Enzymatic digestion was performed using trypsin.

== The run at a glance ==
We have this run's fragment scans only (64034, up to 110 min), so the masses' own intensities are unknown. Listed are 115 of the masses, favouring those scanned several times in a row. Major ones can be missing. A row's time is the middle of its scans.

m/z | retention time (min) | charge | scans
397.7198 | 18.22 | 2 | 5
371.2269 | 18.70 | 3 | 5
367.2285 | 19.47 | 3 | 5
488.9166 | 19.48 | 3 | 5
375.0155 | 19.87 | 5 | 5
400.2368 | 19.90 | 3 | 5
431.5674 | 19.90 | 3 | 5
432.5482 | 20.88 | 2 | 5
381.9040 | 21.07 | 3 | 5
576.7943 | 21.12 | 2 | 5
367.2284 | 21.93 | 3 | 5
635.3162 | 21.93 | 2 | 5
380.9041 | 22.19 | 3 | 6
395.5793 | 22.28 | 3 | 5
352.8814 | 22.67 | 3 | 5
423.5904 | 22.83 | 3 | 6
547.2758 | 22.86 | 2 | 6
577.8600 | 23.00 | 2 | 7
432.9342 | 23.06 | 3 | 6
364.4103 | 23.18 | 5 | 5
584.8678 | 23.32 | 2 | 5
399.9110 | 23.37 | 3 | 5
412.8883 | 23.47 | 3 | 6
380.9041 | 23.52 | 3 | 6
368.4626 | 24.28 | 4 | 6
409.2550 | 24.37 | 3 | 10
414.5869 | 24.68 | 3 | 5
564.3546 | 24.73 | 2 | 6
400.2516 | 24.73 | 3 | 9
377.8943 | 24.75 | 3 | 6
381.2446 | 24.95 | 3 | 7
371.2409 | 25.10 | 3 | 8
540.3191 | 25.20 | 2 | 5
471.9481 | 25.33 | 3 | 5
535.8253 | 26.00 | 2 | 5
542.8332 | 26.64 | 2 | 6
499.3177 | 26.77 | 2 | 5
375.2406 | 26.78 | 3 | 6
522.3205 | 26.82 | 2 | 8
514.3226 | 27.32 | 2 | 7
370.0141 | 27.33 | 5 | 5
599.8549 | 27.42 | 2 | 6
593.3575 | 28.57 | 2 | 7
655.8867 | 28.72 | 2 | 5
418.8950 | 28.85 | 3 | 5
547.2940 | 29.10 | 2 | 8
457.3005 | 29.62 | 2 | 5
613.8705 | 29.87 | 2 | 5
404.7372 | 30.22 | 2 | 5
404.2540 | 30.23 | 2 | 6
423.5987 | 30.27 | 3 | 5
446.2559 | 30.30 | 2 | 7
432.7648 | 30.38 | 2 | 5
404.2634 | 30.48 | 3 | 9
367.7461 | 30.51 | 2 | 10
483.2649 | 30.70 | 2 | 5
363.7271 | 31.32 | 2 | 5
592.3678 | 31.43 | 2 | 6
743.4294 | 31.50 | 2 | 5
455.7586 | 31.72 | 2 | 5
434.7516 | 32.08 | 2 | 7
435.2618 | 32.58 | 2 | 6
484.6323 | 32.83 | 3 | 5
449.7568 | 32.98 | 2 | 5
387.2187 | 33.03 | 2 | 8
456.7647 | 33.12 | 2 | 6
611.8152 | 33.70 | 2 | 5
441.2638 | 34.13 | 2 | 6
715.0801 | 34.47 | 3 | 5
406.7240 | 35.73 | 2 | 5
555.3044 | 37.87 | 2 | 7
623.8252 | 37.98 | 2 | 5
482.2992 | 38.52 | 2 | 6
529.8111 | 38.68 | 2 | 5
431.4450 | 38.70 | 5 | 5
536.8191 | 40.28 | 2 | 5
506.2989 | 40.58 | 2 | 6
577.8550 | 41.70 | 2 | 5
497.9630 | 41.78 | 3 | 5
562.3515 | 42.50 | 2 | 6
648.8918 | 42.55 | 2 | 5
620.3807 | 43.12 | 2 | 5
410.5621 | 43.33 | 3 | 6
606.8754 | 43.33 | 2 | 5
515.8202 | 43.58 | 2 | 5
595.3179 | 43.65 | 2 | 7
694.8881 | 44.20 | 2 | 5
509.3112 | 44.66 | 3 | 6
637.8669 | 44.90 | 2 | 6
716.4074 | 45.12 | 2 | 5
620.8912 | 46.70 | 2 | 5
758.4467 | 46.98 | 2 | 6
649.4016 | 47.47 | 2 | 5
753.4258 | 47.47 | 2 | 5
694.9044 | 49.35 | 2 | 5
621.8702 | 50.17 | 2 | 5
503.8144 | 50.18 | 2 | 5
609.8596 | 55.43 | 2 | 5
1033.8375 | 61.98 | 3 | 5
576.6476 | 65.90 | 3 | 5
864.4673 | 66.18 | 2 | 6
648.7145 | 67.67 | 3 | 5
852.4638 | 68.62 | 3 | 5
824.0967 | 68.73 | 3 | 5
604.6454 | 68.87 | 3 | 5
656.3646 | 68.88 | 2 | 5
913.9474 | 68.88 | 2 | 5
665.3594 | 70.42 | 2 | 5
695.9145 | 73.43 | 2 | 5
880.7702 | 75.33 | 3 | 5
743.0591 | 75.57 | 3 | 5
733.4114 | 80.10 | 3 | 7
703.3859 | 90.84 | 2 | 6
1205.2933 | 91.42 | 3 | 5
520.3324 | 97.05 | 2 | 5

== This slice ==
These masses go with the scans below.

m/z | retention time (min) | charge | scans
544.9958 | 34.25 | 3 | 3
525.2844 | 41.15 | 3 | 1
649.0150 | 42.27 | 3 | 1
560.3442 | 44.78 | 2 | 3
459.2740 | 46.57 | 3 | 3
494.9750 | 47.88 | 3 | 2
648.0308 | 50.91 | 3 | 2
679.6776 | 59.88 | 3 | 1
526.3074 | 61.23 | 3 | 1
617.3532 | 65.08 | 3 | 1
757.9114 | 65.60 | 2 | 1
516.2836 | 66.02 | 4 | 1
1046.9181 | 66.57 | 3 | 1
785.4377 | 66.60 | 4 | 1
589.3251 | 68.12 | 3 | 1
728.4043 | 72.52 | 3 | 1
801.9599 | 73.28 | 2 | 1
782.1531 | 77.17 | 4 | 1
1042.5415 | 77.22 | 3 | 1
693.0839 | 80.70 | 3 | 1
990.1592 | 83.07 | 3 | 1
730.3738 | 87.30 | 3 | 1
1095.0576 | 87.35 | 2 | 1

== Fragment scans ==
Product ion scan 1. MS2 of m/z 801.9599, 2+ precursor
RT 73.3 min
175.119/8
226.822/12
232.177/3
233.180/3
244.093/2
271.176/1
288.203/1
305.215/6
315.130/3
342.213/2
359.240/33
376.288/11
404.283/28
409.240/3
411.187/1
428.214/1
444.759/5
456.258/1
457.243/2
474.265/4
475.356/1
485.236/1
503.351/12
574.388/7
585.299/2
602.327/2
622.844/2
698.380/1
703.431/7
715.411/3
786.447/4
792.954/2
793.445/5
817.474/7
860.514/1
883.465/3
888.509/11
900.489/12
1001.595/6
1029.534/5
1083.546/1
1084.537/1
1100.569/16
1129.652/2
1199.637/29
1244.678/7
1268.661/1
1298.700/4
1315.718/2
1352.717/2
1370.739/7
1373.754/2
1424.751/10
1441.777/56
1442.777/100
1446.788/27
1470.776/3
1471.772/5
Fragment annotation:
175.119 y(1)+
244.093 internal-EN
271.176 y(2)-NH3+
288.203 y(2)+
305.215 cleaved tag
315.130 internal-AEN
342.213 y(3)-NH3+
359.240 y(3)+
376.288 a(1)+
404.283 b(1)+
428.214 internal-ENAL
456.258 y(4)-H2O+
457.243 y(4)-NH3+
474.265 y(4)+
475.356 a(2)+
503.351 b(2)+
574.388 b(3)+
585.299 y(5)-NH3+
602.327 y(5)+
698.380 y(6)-NH3+
703.431 b(4)+
715.411 y(6)+
786.447 y(7)+
792.954 parent-H2O++
793.445 parent-NH3++
817.474 b(5)+
860.514 a(6)+
883.465 y(8)-NH3+
888.509 b(6)+
900.489 y(8)+
1001.595 b(7)+
1029.534 y(9)+
1083.546 y(10)-NH3+
1100.569 y(10)+
1129.652 b(8)+
1199.637 y(11)+
1244.678 b(9)+
1298.700 b(10)-NH3+
1315.718 b(10)+
Interpretation: [+304.2071]-VVAENALQDALR
Conf.: confident, 99%
Also possible: none in contention

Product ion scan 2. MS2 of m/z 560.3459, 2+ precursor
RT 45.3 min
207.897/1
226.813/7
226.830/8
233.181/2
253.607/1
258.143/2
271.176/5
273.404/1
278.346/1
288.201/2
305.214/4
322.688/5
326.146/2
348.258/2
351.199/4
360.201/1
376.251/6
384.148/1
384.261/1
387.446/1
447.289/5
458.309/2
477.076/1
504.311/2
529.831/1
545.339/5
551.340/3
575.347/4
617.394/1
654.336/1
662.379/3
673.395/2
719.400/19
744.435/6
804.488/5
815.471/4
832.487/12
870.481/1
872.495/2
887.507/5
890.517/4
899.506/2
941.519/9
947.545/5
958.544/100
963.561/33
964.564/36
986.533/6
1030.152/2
Fragment annotation:
258.143 internal-SGL
271.176 y(2)-NH3+
288.201 y(2)+
305.214 cleaved tag
348.258 a(1)+
376.251 b(1)+
384.261 y(3)-NH3+
447.289 b(2)+
458.309 y(4)+
545.339 y(5)+
551.340 parent-H2O++
575.347 b(3)+
662.379 b(4)+
673.395 y(6)+
719.400 b(5)+
744.435 y(7)+
804.488 a(6)+
832.487 b(6)+
Interpretation: [+304.2071]-AAQSGLLR
Conf.: confident, 99%
Also possible: none in contention

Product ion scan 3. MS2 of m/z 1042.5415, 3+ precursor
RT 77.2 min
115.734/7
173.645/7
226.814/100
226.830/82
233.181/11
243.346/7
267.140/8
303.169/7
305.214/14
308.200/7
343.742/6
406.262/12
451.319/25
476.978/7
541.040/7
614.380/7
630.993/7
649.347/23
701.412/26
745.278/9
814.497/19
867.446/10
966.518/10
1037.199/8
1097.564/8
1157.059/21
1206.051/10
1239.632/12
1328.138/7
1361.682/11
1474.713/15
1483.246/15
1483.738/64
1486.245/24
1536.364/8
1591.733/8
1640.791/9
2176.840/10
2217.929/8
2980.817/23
Fragment annotation:
305.214 cleaved tag
406.262 b(1)+
451.319 y(1)+
614.380 y(2)+
649.347 b(4)+
701.412 y(3)+
814.497 y(4)+
867.446 b(6)+
966.518 b(7)+
1097.564 b(8)+
Interpretation: [+304.2071]-TGADFAVMSGGGIRDSIEAGDISYK[+304.2071]
Conf.: probable, 90%
Also possible: none in contention

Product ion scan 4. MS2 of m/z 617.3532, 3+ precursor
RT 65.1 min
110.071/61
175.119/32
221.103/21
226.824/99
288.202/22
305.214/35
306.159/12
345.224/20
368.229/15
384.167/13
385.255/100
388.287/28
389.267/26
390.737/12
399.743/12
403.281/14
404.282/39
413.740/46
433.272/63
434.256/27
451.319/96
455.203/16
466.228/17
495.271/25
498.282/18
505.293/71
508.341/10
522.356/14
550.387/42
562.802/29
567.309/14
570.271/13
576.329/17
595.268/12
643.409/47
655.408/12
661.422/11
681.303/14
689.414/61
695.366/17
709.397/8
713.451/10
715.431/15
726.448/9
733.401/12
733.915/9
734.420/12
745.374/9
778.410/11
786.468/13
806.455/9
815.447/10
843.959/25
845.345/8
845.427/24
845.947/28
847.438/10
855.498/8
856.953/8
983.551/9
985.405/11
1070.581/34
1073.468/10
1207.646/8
Fragment annotation:
110.071 imm. H
175.119 y(1)+
288.202 y(2)+
305.214 cleaved tag
368.229 y(3)-NH3+
385.255 y(3)+
390.737 b(4)++
433.272 b(1)+
434.256 b(5)++
498.282 b(6)++
562.802 b(7)++
643.409 b(3)+
709.397 y(12)++
726.448 y(6)+
733.401 b(10)++
855.498 y(7)+
983.551 y(8)+
1070.581 y(9)+
1207.646 y(10)+
Interpretation: [+304.2071]-QPLHSQELLDPLR
Conf.: confident, 99%
Also possible: none in contention
Likely co-fragmented peptide: [+304.2071]-VDGLHYFSDNK[+304.2071]DVDGDQTYMR (5+), giving y(2)+ 306.159, y(4)+ 570.271, b(3)+ 576.329, b(4)+ 689.414, y(8)+ 985.405

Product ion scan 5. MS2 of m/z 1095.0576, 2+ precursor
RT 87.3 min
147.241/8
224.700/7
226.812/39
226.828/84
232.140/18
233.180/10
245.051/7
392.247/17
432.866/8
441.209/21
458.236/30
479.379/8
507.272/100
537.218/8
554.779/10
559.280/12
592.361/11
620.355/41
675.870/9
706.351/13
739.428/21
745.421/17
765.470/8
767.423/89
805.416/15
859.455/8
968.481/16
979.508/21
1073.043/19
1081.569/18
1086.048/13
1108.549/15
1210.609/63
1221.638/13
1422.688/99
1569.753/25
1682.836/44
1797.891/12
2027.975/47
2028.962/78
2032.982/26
Fragment annotation:
232.140 y(2)+
392.247 b(1)+
441.209 y(4)-NH3+
458.236 y(4)+
507.272 b(2)+
559.280 y(5)+
592.361 a(3)+
620.355 b(3)+
706.351 y(6)+
739.428 a(4)+
767.423 b(4)+
805.416 y(7)+
968.481 y(8)+
979.508 b(6)+
1081.569 y(9)+
1086.048 parent-H2O++
1108.549 b(7)+
1210.609 y(10)+
1221.638 b(8)+
1422.688 y(12)+
1569.753 y(13)+
1682.836 y(14)+
Interpretation: [+304.2071]-SDLFPDEIYVFTPEGR
Conf.: confident, 99%
Also possible: none in contention

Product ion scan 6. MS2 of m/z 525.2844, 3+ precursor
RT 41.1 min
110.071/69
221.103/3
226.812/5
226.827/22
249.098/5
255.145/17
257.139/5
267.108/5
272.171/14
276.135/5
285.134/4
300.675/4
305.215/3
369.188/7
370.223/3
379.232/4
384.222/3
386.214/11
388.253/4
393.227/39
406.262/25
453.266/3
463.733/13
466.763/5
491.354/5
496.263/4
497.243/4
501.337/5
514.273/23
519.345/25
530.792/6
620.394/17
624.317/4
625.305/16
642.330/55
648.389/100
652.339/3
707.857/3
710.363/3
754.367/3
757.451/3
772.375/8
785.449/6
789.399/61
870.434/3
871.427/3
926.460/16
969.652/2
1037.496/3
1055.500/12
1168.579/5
Fragment annotation:
110.071 imm. H
249.098 internal-EH-H2O
255.145 y(2)-NH3+
257.139 internal-HF-CO
267.108 internal-EH
272.171 y(2)+
276.135 internal-FQ
285.134 internal-HF
305.215 cleaved tag
369.188 y(3)-NH3+
384.222 b(4)-H2O++
386.214 y(3)+
393.227 b(4)++
406.262 b(1)+
463.733 y(7)++
466.763 b(5)++
491.354 a(2)+
496.263 y(4)-H2O+
497.243 y(4)-NH3+
501.337 b(2)-H2O+
514.273 y(4)+
519.345 b(2)+
530.792 b(6)++
620.394 a(3)+
625.305 y(5)-NH3+
642.330 y(5)+
648.389 b(3)+
757.451 a(4)+
772.375 y(6)-NH3+
785.449 b(4)+
789.399 y(6)+
926.460 y(7)+
1037.496 y(8)-H2O+
1055.500 y(8)+
1168.579 y(9)+
Interpretation: [+304.2071]-TLEHFQQNPR
Conf.: confident, 99%
Also possible: none in contention

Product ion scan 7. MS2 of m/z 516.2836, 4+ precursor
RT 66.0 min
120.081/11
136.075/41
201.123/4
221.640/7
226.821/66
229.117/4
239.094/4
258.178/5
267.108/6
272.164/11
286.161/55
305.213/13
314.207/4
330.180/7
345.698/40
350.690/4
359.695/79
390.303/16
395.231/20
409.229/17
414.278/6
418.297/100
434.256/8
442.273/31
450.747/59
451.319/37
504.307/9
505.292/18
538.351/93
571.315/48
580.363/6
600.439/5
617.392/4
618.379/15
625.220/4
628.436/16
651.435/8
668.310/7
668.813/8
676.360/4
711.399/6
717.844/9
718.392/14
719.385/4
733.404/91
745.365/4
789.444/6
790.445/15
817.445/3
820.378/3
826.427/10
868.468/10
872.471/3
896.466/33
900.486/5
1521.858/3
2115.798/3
Fragment annotation:
305.213 cleaved tag
390.303 a(1)+
418.297 b(1)+
451.319 y(1)+
580.363 y(2)+
600.439 a(3)+
628.436 b(3)+
668.310 y(9)++
668.813 y(9)++ M+1
676.360 b(10)++
711.399 y(3)+
717.844 y(10)++
826.427 y(4)+
Interpretation: [+304.2071]-IPIVGDEHADMEK[+304.2071]
Conf.: confident, 99%
Also possible: none in contention

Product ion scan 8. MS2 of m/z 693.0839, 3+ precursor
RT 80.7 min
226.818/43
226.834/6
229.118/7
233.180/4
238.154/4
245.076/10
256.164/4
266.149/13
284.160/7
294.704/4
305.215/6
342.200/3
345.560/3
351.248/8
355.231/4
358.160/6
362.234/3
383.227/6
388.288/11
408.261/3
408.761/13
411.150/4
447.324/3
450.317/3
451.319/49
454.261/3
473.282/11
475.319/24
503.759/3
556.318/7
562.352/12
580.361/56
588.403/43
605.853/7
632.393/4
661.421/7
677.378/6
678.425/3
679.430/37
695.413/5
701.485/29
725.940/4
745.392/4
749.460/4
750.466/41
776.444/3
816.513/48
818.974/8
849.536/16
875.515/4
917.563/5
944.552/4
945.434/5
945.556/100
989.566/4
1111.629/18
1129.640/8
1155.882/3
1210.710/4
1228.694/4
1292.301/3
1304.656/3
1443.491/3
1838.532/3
Fragment annotation:
229.118 internal-LD
245.076 internal-DE
266.149 internal-PSV-H2O
284.160 internal-PSV
305.215 cleaved tag
342.200 internal-ILD
358.160 internal-LDE
362.234 b(1)+
383.227 internal-PSVV
447.324 a(2)+
451.319 y(1)+
475.319 b(2)+
562.352 y(2)-H2O+
580.361 y(2)+
588.403 b(3)+
661.421 y(3)-H2O+
679.430 y(3)+
701.485 b(4)+
750.466 y(4)+
816.513 b(5)+
849.536 y(5)+
917.563 a(6)+
945.556 b(6)+
1111.629 b(8)-H2O+
1129.640 b(8)+
Interpretation: [+304.2071]-GIILDEPSVVAVQ[+0.9840]K[+304.2071]
Conf.: confident, 99%
Also possible: none in contention

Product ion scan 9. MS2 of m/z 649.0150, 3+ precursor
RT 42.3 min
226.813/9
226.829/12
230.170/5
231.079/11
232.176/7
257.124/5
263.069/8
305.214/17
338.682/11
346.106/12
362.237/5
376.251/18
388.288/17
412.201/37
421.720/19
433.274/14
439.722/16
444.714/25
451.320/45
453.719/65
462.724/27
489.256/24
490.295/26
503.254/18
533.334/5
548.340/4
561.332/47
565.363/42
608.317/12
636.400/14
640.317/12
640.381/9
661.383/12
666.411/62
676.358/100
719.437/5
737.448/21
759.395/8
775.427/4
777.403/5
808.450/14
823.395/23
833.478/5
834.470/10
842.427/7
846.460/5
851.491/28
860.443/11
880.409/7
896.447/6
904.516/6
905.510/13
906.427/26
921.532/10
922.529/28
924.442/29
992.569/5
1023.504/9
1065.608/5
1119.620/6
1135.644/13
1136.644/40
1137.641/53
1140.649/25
Fragment annotation:
257.124 internal-ANA
263.069 internal-DM[+15.9949]
305.214 cleaved tag
362.237 b(1)+
433.274 b(2)+
451.320 y(1)+
490.295 b(3)+
533.334 a(4)+
548.340 y(2)-NH3+
561.332 b(4)+
565.363 y(2)+
666.411 y(3)+
676.358 b(5)+
719.437 y(4)-H2O+
737.448 y(4)+
759.395 b(6)-CH4SO+
823.395 b(6)+
833.478 y(5)-H2O+
834.470 y(5)-NH3+
851.491 y(5)+
860.443 b(7)-CH4SO+
896.447 a(7)+
904.516 y(6)-H2O+
905.510 y(6)-NH3+
906.427 b(7)-H2O+
922.529 y(6)+
924.442 b(7)+
1023.504 b(8)+
Interpretation: [+304.2071]-GAGADM[+15.9949]TVANATNK[+304.2071]
Conf.: confident, 99%
Also possible: none in contention
Likely co-fragmented peptide: [+304.2071]-AIGDNAK[+304.2071] (2+), giving y(3)+ 636.400, b(4)+ 661.383, b(5)+ 775.427, y(5)+ 808.450, b(6)+ 846.460, y(6)+ 921.532

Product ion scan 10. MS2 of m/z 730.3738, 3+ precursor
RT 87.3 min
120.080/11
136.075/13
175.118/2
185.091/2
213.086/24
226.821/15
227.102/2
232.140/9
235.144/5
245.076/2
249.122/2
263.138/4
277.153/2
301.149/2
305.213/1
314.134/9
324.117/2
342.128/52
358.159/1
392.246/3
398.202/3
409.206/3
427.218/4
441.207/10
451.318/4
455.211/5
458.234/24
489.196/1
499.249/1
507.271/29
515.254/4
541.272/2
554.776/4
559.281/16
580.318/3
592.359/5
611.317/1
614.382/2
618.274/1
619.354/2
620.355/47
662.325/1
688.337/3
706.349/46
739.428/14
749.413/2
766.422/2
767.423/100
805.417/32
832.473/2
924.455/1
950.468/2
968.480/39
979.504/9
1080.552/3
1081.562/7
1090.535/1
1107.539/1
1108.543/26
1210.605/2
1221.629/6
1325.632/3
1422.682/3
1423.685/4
The same neutral mass as scan 5, at another charge and at about the same time. The peaks in common include scan 5's y(4)+, y(5)+, y(6)+, y(7)+, y(8)+, y(9)+, y(10)+ and y(12)+.
Fragment annotation:
120.080 imm. F
136.075 imm. Y
175.118 y(1)+
185.091 internal-PD-CO
213.086 internal-PD
227.102 internal-PE
232.140 y(2)+
235.144 internal-YV-CO
245.076 internal-DE
249.122 internal-FT
263.138 internal-YV
277.153 internal-IY
305.213 cleaved tag
324.117 internal-PDE-H2O
342.128 internal-PDE
358.159 internal-DEI
392.246 b(1)+
441.207 y(4)-NH3+
455.211 internal-PDEI
458.234 y(4)+
489.196 internal-FPDE
507.271 b(2)+
541.272 y(5)-H2O+
559.281 y(5)+
592.359 a(3)+
618.274 internal-PDEIY
620.355 b(3)+
688.337 y(6)-H2O+
706.349 y(6)+
739.428 a(4)+
749.413 b(4)-H2O+
767.423 b(4)+
805.417 y(7)+
950.468 y(8)-H2O+
968.480 y(8)+
979.504 b(6)+
1080.552 a(7)+
1081.562 y(9)+
1090.535 b(7)-H2O+
1108.543 b(7)+
1210.605 y(10)+
1221.629 b(8)+
1325.632 y(11)+
1422.682 y(12)+
1423.685 y(12)+ M+1
Interpretation: [+304.2071]-SDLFPDEIYVFTPEGR
Conf.: confident, 99%
Also possible: none in contention

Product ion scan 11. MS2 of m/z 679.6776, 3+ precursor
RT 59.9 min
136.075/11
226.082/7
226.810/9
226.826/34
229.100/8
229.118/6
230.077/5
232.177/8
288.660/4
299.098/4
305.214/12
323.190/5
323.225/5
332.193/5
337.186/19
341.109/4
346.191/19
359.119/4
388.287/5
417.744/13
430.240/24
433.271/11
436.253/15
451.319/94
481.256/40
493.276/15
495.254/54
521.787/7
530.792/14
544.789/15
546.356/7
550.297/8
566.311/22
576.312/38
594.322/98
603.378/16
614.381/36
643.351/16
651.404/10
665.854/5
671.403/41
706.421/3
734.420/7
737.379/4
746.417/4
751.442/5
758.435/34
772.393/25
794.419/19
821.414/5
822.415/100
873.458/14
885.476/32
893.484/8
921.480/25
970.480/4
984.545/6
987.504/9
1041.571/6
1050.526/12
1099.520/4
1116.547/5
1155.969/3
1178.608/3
Fragment annotation:
136.075 imm. Y
229.100 internal-PM
229.118 internal-VE
230.077 internal-ND
305.214 cleaved tag
341.109 internal-END-H2O
359.119 internal-END
436.253 b(1)+
451.319 y(1)+
493.276 b(2)+
576.312 b(3)-H2O+
594.322 b(3)+
614.381 y(2)+
671.403 y(3)+
758.435 y(4)+
794.419 a(5)+
822.415 b(5)+
873.458 y(5)+
893.484 a(6)+
921.480 b(6)+
970.480 y(6)-NH3+
987.504 y(6)+
1050.526 b(7)+
1099.520 y(7)-NH3+
1116.547 y(7)+
Interpretation: [+304.2071]-MGTPMVENDSGYK[+304.2071]
Conf.: confident, 99%
Also possible: none in contention

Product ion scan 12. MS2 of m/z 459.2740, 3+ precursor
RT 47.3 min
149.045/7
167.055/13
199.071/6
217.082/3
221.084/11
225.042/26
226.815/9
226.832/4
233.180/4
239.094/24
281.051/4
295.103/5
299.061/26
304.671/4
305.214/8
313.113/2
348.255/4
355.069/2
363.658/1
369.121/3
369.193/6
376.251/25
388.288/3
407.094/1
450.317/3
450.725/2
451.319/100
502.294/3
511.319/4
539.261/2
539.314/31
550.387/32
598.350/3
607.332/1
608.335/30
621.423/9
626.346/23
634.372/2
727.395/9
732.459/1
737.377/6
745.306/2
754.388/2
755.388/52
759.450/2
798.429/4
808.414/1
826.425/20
Fragment annotation:
199.071 internal-SE-H2O
217.082 internal-SE
305.214 cleaved tag
348.255 a(1)+
376.251 b(1)+
451.319 y(1)+
511.319 a(2)+
539.314 b(2)+
550.387 y(2)+
598.350 a(3)+
608.335 b(3)-H2O+
621.423 y(3)+
626.346 b(3)+
727.395 a(4)+
732.459 y(4)-H2O+
737.377 b(4)-H2O+
755.388 b(4)+
798.429 a(5)+
808.414 b(5)-H2O+
826.425 b(5)+
Interpretation: [+304.2071]-AYSEAVK[+304.2071]
Conf.: confident, 99%
Also possible: none in contention

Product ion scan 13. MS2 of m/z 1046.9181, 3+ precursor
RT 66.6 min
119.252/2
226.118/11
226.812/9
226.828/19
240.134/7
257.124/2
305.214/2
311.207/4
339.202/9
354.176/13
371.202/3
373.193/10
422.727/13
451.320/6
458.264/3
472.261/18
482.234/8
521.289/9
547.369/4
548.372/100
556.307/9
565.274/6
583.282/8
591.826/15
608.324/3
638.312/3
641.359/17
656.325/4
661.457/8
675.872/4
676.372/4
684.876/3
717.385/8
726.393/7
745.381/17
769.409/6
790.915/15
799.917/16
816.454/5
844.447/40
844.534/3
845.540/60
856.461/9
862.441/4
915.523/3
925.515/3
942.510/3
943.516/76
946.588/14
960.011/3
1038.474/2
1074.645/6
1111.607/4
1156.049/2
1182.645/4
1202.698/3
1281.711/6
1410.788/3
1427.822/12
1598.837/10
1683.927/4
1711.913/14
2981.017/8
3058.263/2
Fragment annotation:
226.118 internal-PQ
240.134 internal-PAA
257.124 internal-QQ
305.214 cleaved tag
339.202 internal-LPQ
354.176 internal-PQQ
373.193 b(4)++
422.727 b(5)++
451.320 y(1)+
472.261 b(6)++
482.234 internal-PQQQ
521.289 b(2)+
548.372 y(2)+
556.307 b(8)++
583.282 internal-PQQQT
591.826 b(9)++
608.324 b(3)+
641.359 b(10)++
661.457 y(3)+
675.872 b(11)-H2O++
676.372 b(11)-H2O++ M+1
684.876 b(11)++
717.385 a(4)+
726.393 b(12)-H2O++
745.381 b(4)+
790.915 b(13)-H2O++
799.917 b(13)++
816.454 a(5)+
844.447 b(5)+
845.540 y(5)+
856.461 b(14)++
915.523 a(6)+
943.516 b(6)+
946.588 y(6)+
960.011 b(16)-H2O++
1074.645 y(7)+
1111.607 b(8)+
1182.645 b(9)+
1202.698 y(8)+
1281.711 b(10)+
1410.788 y(10)-NH3+
1427.822 y(10)+
1598.837 b(13)+
1683.927 a(14)+
1711.913 b(14)+
Interpretation: [+304.2071]-TDSHVVPAAVSTELPQQQTPSLPK[+304.2071]
Conf.: confident, 99%
Also possible: none in contention

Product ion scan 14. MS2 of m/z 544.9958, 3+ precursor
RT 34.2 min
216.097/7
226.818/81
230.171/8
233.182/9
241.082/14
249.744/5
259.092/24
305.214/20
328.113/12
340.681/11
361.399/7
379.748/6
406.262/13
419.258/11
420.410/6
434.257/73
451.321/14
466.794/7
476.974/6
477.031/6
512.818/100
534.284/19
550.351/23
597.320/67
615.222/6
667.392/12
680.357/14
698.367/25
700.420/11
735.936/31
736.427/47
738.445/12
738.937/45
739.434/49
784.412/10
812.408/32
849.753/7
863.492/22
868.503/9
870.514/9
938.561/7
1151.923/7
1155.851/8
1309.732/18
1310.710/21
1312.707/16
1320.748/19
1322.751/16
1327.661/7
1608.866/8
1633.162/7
Fragment annotation: no ion series assigned
Interpretation: unknown

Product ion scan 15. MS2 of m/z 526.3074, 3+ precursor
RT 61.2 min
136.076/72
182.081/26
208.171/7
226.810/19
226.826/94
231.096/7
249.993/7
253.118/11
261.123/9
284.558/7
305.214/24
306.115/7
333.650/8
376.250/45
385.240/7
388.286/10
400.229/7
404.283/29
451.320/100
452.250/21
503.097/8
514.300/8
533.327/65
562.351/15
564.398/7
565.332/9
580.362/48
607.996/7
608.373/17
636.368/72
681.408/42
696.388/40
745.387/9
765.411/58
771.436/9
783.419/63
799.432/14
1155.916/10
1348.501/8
Fragment annotation:
136.076 imm. Y
231.096 internal-TE
305.214 cleaved tag
404.283 b(1)+
451.320 y(1)+
533.327 b(2)+
562.351 y(2)-H2O+
580.362 y(2)+
681.408 y(3)+
696.388 b(3)+
765.411 b(4)-H2O+
783.419 b(4)+
Interpretation: [+304.2071]-VEYSLTEK[+304.2071]
Conf.: confident, 99%
Also possible: none in contention

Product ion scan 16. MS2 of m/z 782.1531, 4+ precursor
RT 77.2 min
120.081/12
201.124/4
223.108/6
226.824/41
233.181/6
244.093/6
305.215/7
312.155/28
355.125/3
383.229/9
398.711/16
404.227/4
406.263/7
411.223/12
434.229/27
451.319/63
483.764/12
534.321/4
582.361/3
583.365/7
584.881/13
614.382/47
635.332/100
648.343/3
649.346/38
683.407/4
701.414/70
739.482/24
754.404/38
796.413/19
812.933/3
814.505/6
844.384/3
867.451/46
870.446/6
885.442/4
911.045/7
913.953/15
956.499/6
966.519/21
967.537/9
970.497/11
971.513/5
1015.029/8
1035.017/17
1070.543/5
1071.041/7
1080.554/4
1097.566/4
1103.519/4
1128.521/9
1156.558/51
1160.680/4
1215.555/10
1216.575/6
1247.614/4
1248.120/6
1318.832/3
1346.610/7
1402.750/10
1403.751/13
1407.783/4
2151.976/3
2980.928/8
The same neutral mass as scan 3, in a different charge state and at about the same time. Shared peaks include scan 3's b(4)+, b(6)+, b(7)+, b(8)+, y(1)+, y(2)+, y(3)+ and y(4)+.
Fragment annotation:
120.081 imm. F
201.124 internal-SI
244.093 internal-GAD
305.215 cleaved tag
406.263 b(1)+
451.319 y(1)+
534.321 b(3)+
614.382 y(2)+
649.346 b(4)+
683.407 y(3)-H2O+
701.414 y(3)+
796.413 b(5)+
812.933 b(14)++
814.505 y(4)+
867.451 b(6)+
870.446 b(15)++
913.953 b(16)++
966.519 b(7)+
970.497 b(17)++
971.513 y(16)++
1015.029 y(17)++
1035.017 b(18)++
1070.543 b(19)++
1071.041 b(19)++ M+1
1080.554 y(18)++
1097.566 b(8)+
1156.558 b(21)++
1247.614 b(23)-H2O++
1248.120 b(23)-H2O++ M+1
Interpretation: [+304.2071]-TGADFAVMSGGGIRDSIEAGDISYK[+304.2071]
Conf.: confident, 99%
Also possible: none in contention

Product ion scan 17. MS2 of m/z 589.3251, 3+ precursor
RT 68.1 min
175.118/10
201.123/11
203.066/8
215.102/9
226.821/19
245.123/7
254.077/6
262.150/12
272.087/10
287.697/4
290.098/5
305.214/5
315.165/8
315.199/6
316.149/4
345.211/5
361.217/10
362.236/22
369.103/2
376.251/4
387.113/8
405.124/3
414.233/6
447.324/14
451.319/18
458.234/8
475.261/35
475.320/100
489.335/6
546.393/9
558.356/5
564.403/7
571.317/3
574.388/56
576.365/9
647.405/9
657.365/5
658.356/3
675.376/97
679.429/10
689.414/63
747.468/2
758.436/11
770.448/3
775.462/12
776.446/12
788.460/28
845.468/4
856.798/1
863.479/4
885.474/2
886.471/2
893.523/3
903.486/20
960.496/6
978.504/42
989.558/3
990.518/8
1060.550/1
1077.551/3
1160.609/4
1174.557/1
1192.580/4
Fragment annotation:
175.118 y(1)+
201.123 internal-LS
203.066 internal-DS
215.102 internal-VD
245.123 y(2)-NH3+
262.150 y(2)+
272.087 internal-DSS-H2O
290.098 internal-DSS
305.214 cleaved tag
315.165 internal-SLN
316.149 internal-SDL
361.217 y(3)+
362.236 b(1)+
405.124 internal-DSSD
414.233 internal-SLNV
447.324 a(2)+
458.234 y(4)-NH3+
475.261 y(4)+
475.320 b(2)+
546.393 a(3)+
571.317 y(5)-NH3+
574.388 b(3)+
657.365 y(6)-H2O+
658.356 y(6)-NH3+
675.376 y(6)+
689.414 b(4)+
758.436 b(5)-H2O+
770.448 y(7)-H2O+
776.446 b(5)+
788.460 y(7)+
845.468 b(6)-H2O+
863.479 b(6)+
885.474 y(8)-H2O+
886.471 y(8)-H2O+ M+1
903.486 y(8)+
960.496 b(7)-H2O+
978.504 b(7)+
990.518 y(9)+
1077.551 y(10)+
1160.609 b(9)-H2O+
1174.557 y(11)-H2O+
1192.580 y(11)+
Interpretation: [+304.2071]-GLVDSSDLSLNVSR
Conf.: confident, 99%
Also possible: none in contention

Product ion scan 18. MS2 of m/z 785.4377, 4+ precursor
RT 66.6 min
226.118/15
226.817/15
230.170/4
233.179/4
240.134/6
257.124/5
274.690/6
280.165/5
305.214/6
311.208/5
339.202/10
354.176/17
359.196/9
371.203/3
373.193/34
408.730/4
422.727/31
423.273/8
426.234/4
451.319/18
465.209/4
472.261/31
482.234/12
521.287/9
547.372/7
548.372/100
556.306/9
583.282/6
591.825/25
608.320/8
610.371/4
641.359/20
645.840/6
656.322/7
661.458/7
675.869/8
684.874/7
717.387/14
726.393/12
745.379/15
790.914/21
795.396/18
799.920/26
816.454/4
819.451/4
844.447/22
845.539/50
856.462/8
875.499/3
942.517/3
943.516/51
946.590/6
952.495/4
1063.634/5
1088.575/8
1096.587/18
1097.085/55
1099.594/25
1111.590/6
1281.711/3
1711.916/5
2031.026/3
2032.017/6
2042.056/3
Same neutral mass as scan 13, in a different charge state and at about the same time. Shared peaks include that scan's b(13)++, b(14)+, b(14)++, y(1)+, y(2)+, y(3)+, y(5)+ and y(6)+.
Fragment annotation:
226.118 internal-PQ
240.134 internal-PAA
257.124 internal-QQ
274.690 y(2)++
305.214 cleaved tag
339.202 internal-LPQ
354.176 internal-PQQ
373.193 b(4)++
422.727 b(5)++
423.273 y(5)++
426.234 internal-PAAVS
451.319 y(1)+
472.261 b(6)++
482.234 internal-PQQQ
521.287 b(2)+
548.372 y(2)+
556.306 b(8)++
583.282 internal-PQQQT
591.825 b(9)++
608.320 b(3)+
641.359 b(10)++
661.458 y(3)+
675.869 b(11)-H2O++
684.874 b(11)++
717.387 a(4)+
726.393 b(12)-H2O++
745.379 b(4)+
790.914 b(13)-H2O++
799.920 b(13)++
816.454 a(5)+
844.447 b(5)+
845.539 y(5)+
856.462 b(14)++
943.516 b(6)+
946.590 y(6)+
1097.085 b(18)++
1281.711 b(10)+
1711.916 b(14)+
Interpretation: [+304.2071]-TDSHVVPAAVSTELPQQQTPSLPK[+304.2071]
Conf.: confident, 99%
Also possible: none in contention

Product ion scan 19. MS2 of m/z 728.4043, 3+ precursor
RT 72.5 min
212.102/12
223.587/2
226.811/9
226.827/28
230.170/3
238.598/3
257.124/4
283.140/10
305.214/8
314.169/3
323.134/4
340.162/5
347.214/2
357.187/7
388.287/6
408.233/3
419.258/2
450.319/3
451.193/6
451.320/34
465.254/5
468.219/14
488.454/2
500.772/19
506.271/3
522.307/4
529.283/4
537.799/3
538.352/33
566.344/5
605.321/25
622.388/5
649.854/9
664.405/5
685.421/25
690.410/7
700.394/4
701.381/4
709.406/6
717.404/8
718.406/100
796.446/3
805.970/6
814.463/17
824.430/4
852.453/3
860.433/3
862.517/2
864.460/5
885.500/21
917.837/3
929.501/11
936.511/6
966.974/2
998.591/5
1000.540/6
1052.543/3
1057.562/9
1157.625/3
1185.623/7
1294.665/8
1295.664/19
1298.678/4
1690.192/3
Fragment annotation:
212.102 internal-PN
257.124 internal-AGQ
283.140 internal-PNA
305.214 cleaved tag
314.169 internal-LAE
340.162 internal-PNAG
419.258 b(1)+
451.320 y(1)+
468.219 internal-PNAGQ
538.352 y(2)+
605.321 b(3)+
685.421 y(3)+
690.410 a(4)+
700.394 b(4)-H2O+
701.381 b(4)-NH3+
718.406 b(4)+
796.446 y(4)-H2O+
814.463 y(4)+
885.500 y(5)+
929.501 b(6)+
998.591 y(6)+
1000.540 b(7)+
1057.562 b(8)+
1157.625 a(9)+
1185.623 b(9)+
Interpretation: [+304.2071]-NGELPNAGQLAEFSK[+304.2071]
Conf.: confident, 99%
Also possible: none in contention

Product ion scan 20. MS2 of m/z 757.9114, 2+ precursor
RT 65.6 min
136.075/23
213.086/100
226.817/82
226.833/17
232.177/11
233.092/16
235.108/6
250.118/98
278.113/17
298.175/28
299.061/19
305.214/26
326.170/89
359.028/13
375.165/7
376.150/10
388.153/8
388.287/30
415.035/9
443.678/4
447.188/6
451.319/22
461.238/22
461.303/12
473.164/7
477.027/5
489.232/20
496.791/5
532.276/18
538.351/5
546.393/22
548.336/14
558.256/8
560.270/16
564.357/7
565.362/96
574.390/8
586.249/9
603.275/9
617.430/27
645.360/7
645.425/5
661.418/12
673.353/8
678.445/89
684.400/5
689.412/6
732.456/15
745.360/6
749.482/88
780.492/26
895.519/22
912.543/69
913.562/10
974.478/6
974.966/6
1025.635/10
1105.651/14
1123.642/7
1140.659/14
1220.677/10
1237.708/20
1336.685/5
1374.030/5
Fragment annotation:
136.075 imm. Y
213.086 internal-PD
235.108 internal-YA
250.118 a(2)+
278.113 b(2)+
305.214 cleaved tag
326.170 internal-PDI
375.165 b(3)+
376.150 internal-YPD
473.164 b(4)-NH3+
489.232 internal-YPDI
546.393 internal-LK[+304.2071]
548.336 y(2)-NH3+
560.270 internal-PDIYA
565.362 y(2)+
586.249 b(5)-NH3+
603.275 b(5)+
617.430 internal-ALK[+304.2071]
661.418 y(3)-NH3+
673.353 internal-PDIYAL
678.445 y(3)+
732.456 y(4)-NH3+
749.482 y(4)+
780.492 internal-YALK[+304.2071]
895.519 y(5)-NH3+
912.543 y(5)+
1025.635 y(6)+
1140.659 y(7)+
1220.677 y(8)-NH3+
1237.708 y(8)+
Interpretation: NYPDIYALK[+304.2071]N
Conf.: confident, 99%
Also possible: none in contention

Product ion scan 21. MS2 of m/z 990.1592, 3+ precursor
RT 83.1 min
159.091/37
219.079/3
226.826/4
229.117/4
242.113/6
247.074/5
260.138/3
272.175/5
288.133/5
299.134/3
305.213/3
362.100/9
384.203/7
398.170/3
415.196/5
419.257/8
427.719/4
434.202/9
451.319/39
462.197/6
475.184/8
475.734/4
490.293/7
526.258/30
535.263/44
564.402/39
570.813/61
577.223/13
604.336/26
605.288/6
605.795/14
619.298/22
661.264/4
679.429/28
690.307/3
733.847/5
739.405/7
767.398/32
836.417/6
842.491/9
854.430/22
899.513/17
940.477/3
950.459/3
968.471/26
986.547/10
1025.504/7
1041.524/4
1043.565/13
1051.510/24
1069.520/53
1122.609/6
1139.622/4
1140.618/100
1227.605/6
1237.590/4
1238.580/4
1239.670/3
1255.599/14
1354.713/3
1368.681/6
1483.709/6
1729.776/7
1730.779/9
Fragment annotation:
159.091 imm. W
219.079 internal-DM-CO
229.117 internal-ID
242.113 internal-PGS
247.074 internal-DM
260.138 internal-TW-CO
288.133 internal-TW
299.134 internal-PGSG
305.213 cleaved tag
362.100 internal-DMD
415.196 internal-WID
419.257 b(1)+
451.319 y(1)+
462.197 internal-PGSGY
475.184 internal-IDMD
490.293 b(2)+
564.402 y(2)+
570.813 y(8)++
577.223 internal-PGSGYD
604.336 b(3)+
679.429 y(3)+
739.405 a(4)+
767.398 b(4)+
836.417 b(5)-H2O+
842.491 y(4)+
854.430 b(5)+
899.513 y(5)+
940.477 a(6)+
968.471 b(6)+
986.547 y(6)+
1041.524 a(7)+
1043.565 y(7)+
1051.510 b(7)-H2O+
1069.520 b(7)+
1122.609 y(8)-H2O+
1140.618 y(8)+
1227.605 a(8)+
1237.590 b(8)-H2O+
1238.580 b(8)-NH3+
1255.599 b(8)+
1354.713 y(10)+
1368.681 b(9)+
1483.709 b(10)+
1729.776 b(12)+
1730.779 b(12)+ M+1
Interpretation: [+304.2071]-NANYSNTWIDMDVPGSGYDLK[+304.2071]
Conf.: confident, 99%
Also possible: none in contention

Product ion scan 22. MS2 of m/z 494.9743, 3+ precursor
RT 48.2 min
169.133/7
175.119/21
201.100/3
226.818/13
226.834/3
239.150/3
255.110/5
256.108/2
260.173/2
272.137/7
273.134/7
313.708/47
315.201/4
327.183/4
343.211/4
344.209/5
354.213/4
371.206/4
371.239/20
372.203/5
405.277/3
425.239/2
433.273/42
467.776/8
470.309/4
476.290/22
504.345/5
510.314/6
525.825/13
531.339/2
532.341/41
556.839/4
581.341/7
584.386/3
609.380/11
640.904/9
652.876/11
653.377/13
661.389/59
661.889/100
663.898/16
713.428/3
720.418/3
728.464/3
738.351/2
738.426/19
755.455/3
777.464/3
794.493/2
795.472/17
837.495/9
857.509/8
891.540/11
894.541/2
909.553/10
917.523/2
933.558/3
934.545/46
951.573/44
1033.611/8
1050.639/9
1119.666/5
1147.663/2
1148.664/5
Fragment annotation:
175.119 y(1)+
313.708 y(5)++
354.213 y(3)-NH3+
371.239 y(3)+
405.277 a(1)+
425.239 internal-VPVE
433.273 b(1)+
467.776 y(8)-NH3++
476.290 y(8)++
504.345 a(2)+
510.314 y(4)-NH3+
525.825 y(9)++
532.341 b(2)+
556.839 b(7)++
581.341 internal-PVEVR
609.380 y(5)-NH3+
728.464 b(4)+
738.426 y(6)-NH3+
755.455 y(6)+
837.495 y(7)-NH3+
857.509 b(5)+
933.558 y(8)-H2O+
934.545 y(8)-NH3+
951.573 y(8)+
1033.611 y(9)-NH3+
1050.639 y(9)+
Interpretation: [+304.2071]-QVPVEVRPVR
Conf.: confident, 99%
Also possible: none in contention

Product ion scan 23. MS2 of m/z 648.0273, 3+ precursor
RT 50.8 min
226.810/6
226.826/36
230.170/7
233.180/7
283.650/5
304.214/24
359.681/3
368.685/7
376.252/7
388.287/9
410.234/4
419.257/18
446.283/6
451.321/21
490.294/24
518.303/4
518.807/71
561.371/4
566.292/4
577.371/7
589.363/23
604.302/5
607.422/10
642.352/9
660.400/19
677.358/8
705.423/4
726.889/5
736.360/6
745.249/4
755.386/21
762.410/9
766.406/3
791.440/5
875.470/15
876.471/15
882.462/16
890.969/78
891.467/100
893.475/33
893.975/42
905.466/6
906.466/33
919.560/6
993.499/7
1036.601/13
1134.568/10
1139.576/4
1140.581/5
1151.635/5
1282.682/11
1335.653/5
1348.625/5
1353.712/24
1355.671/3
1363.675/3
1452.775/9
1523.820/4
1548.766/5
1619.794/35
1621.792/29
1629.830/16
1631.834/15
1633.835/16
Fragment annotation:
304.214 y(2)++
410.234 y(4)-NH3++
419.257 b(1)+
451.321 y(1)+
490.294 b(2)+
518.807 y(6)++
561.371 a(3)+
589.363 b(3)+
607.422 y(2)+
642.352 parent-NH3+++
660.400 b(4)+
677.358 y(9)++
705.423 y(3)-NH3+
726.889 y(10)++
762.410 y(11)++
791.440 b(5)+
906.466 b(6)+
993.499 b(7)+
1036.601 y(6)+
1151.635 y(7)+
1282.682 y(8)+
1335.653 b(10)+
1353.712 y(9)+
1452.775 y(10)+
1523.820 y(11)+
Interpretation: [+304.2071]-NAVAMDSLNDRK[+304.2071]
Conf.: confident, 99%
Also possible: none in contention

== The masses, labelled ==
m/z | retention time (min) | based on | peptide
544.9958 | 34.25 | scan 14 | no label
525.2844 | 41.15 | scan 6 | [+304.2071]-TLEHFQQNPR
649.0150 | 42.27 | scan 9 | [+304.2071]-GAGADM[+15.9949]TVANATNK[+304.2071]
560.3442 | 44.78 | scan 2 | [+304.2071]-AAQSGLLR
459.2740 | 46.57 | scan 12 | [+304.2071]-AYSEAVK[+304.2071]
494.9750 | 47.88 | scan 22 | [+304.2071]-QVPVEVRPVR
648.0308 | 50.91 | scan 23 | [+304.2071]-NAVAMDSLNDRK[+304.2071]
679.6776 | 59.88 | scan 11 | [+304.2071]-MGTPMVENDSGYK[+304.2071]
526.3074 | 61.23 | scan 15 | [+304.2071]-VEYSLTEK[+304.2071]
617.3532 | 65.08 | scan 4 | [+304.2071]-QPLHSQELLDPLR
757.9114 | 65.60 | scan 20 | NYPDIYALK[+304.2071]N
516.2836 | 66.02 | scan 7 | [+304.2071]-IPIVGDEHADMEK[+304.2071]
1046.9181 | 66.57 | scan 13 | [+304.2071]-TDSHVVPAAVSTELPQQQTPSLPK[+304.2071]
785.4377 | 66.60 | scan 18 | [+304.2071]-TDSHVVPAAVSTELPQQQTPSLPK[+304.2071]
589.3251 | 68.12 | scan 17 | [+304.2071]-GLVDSSDLSLNVSR
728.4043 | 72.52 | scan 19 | [+304.2071]-NGELPNAGQLAEFSK[+304.2071]
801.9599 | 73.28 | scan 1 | [+304.2071]-VVAENALQDALR
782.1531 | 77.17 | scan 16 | [+304.2071]-TGADFAVMSGGGIRDSIEAGDISYK[+304.2071]
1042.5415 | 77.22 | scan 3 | [+304.2071]-TGADFAVMSGGGIRDSIEAGDISYK[+304.2071]
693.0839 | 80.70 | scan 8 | [+304.2071]-GIILDEPSVVAVQ[+0.9840]K[+304.2071]
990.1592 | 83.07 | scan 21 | [+304.2071]-NANYSNTWIDMDVPGSGYDLK[+304.2071]
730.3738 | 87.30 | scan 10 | [+304.2071]-SDLFPDEIYVFTPEGR
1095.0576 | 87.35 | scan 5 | [+304.2071]-SDLFPDEIYVFTPEGR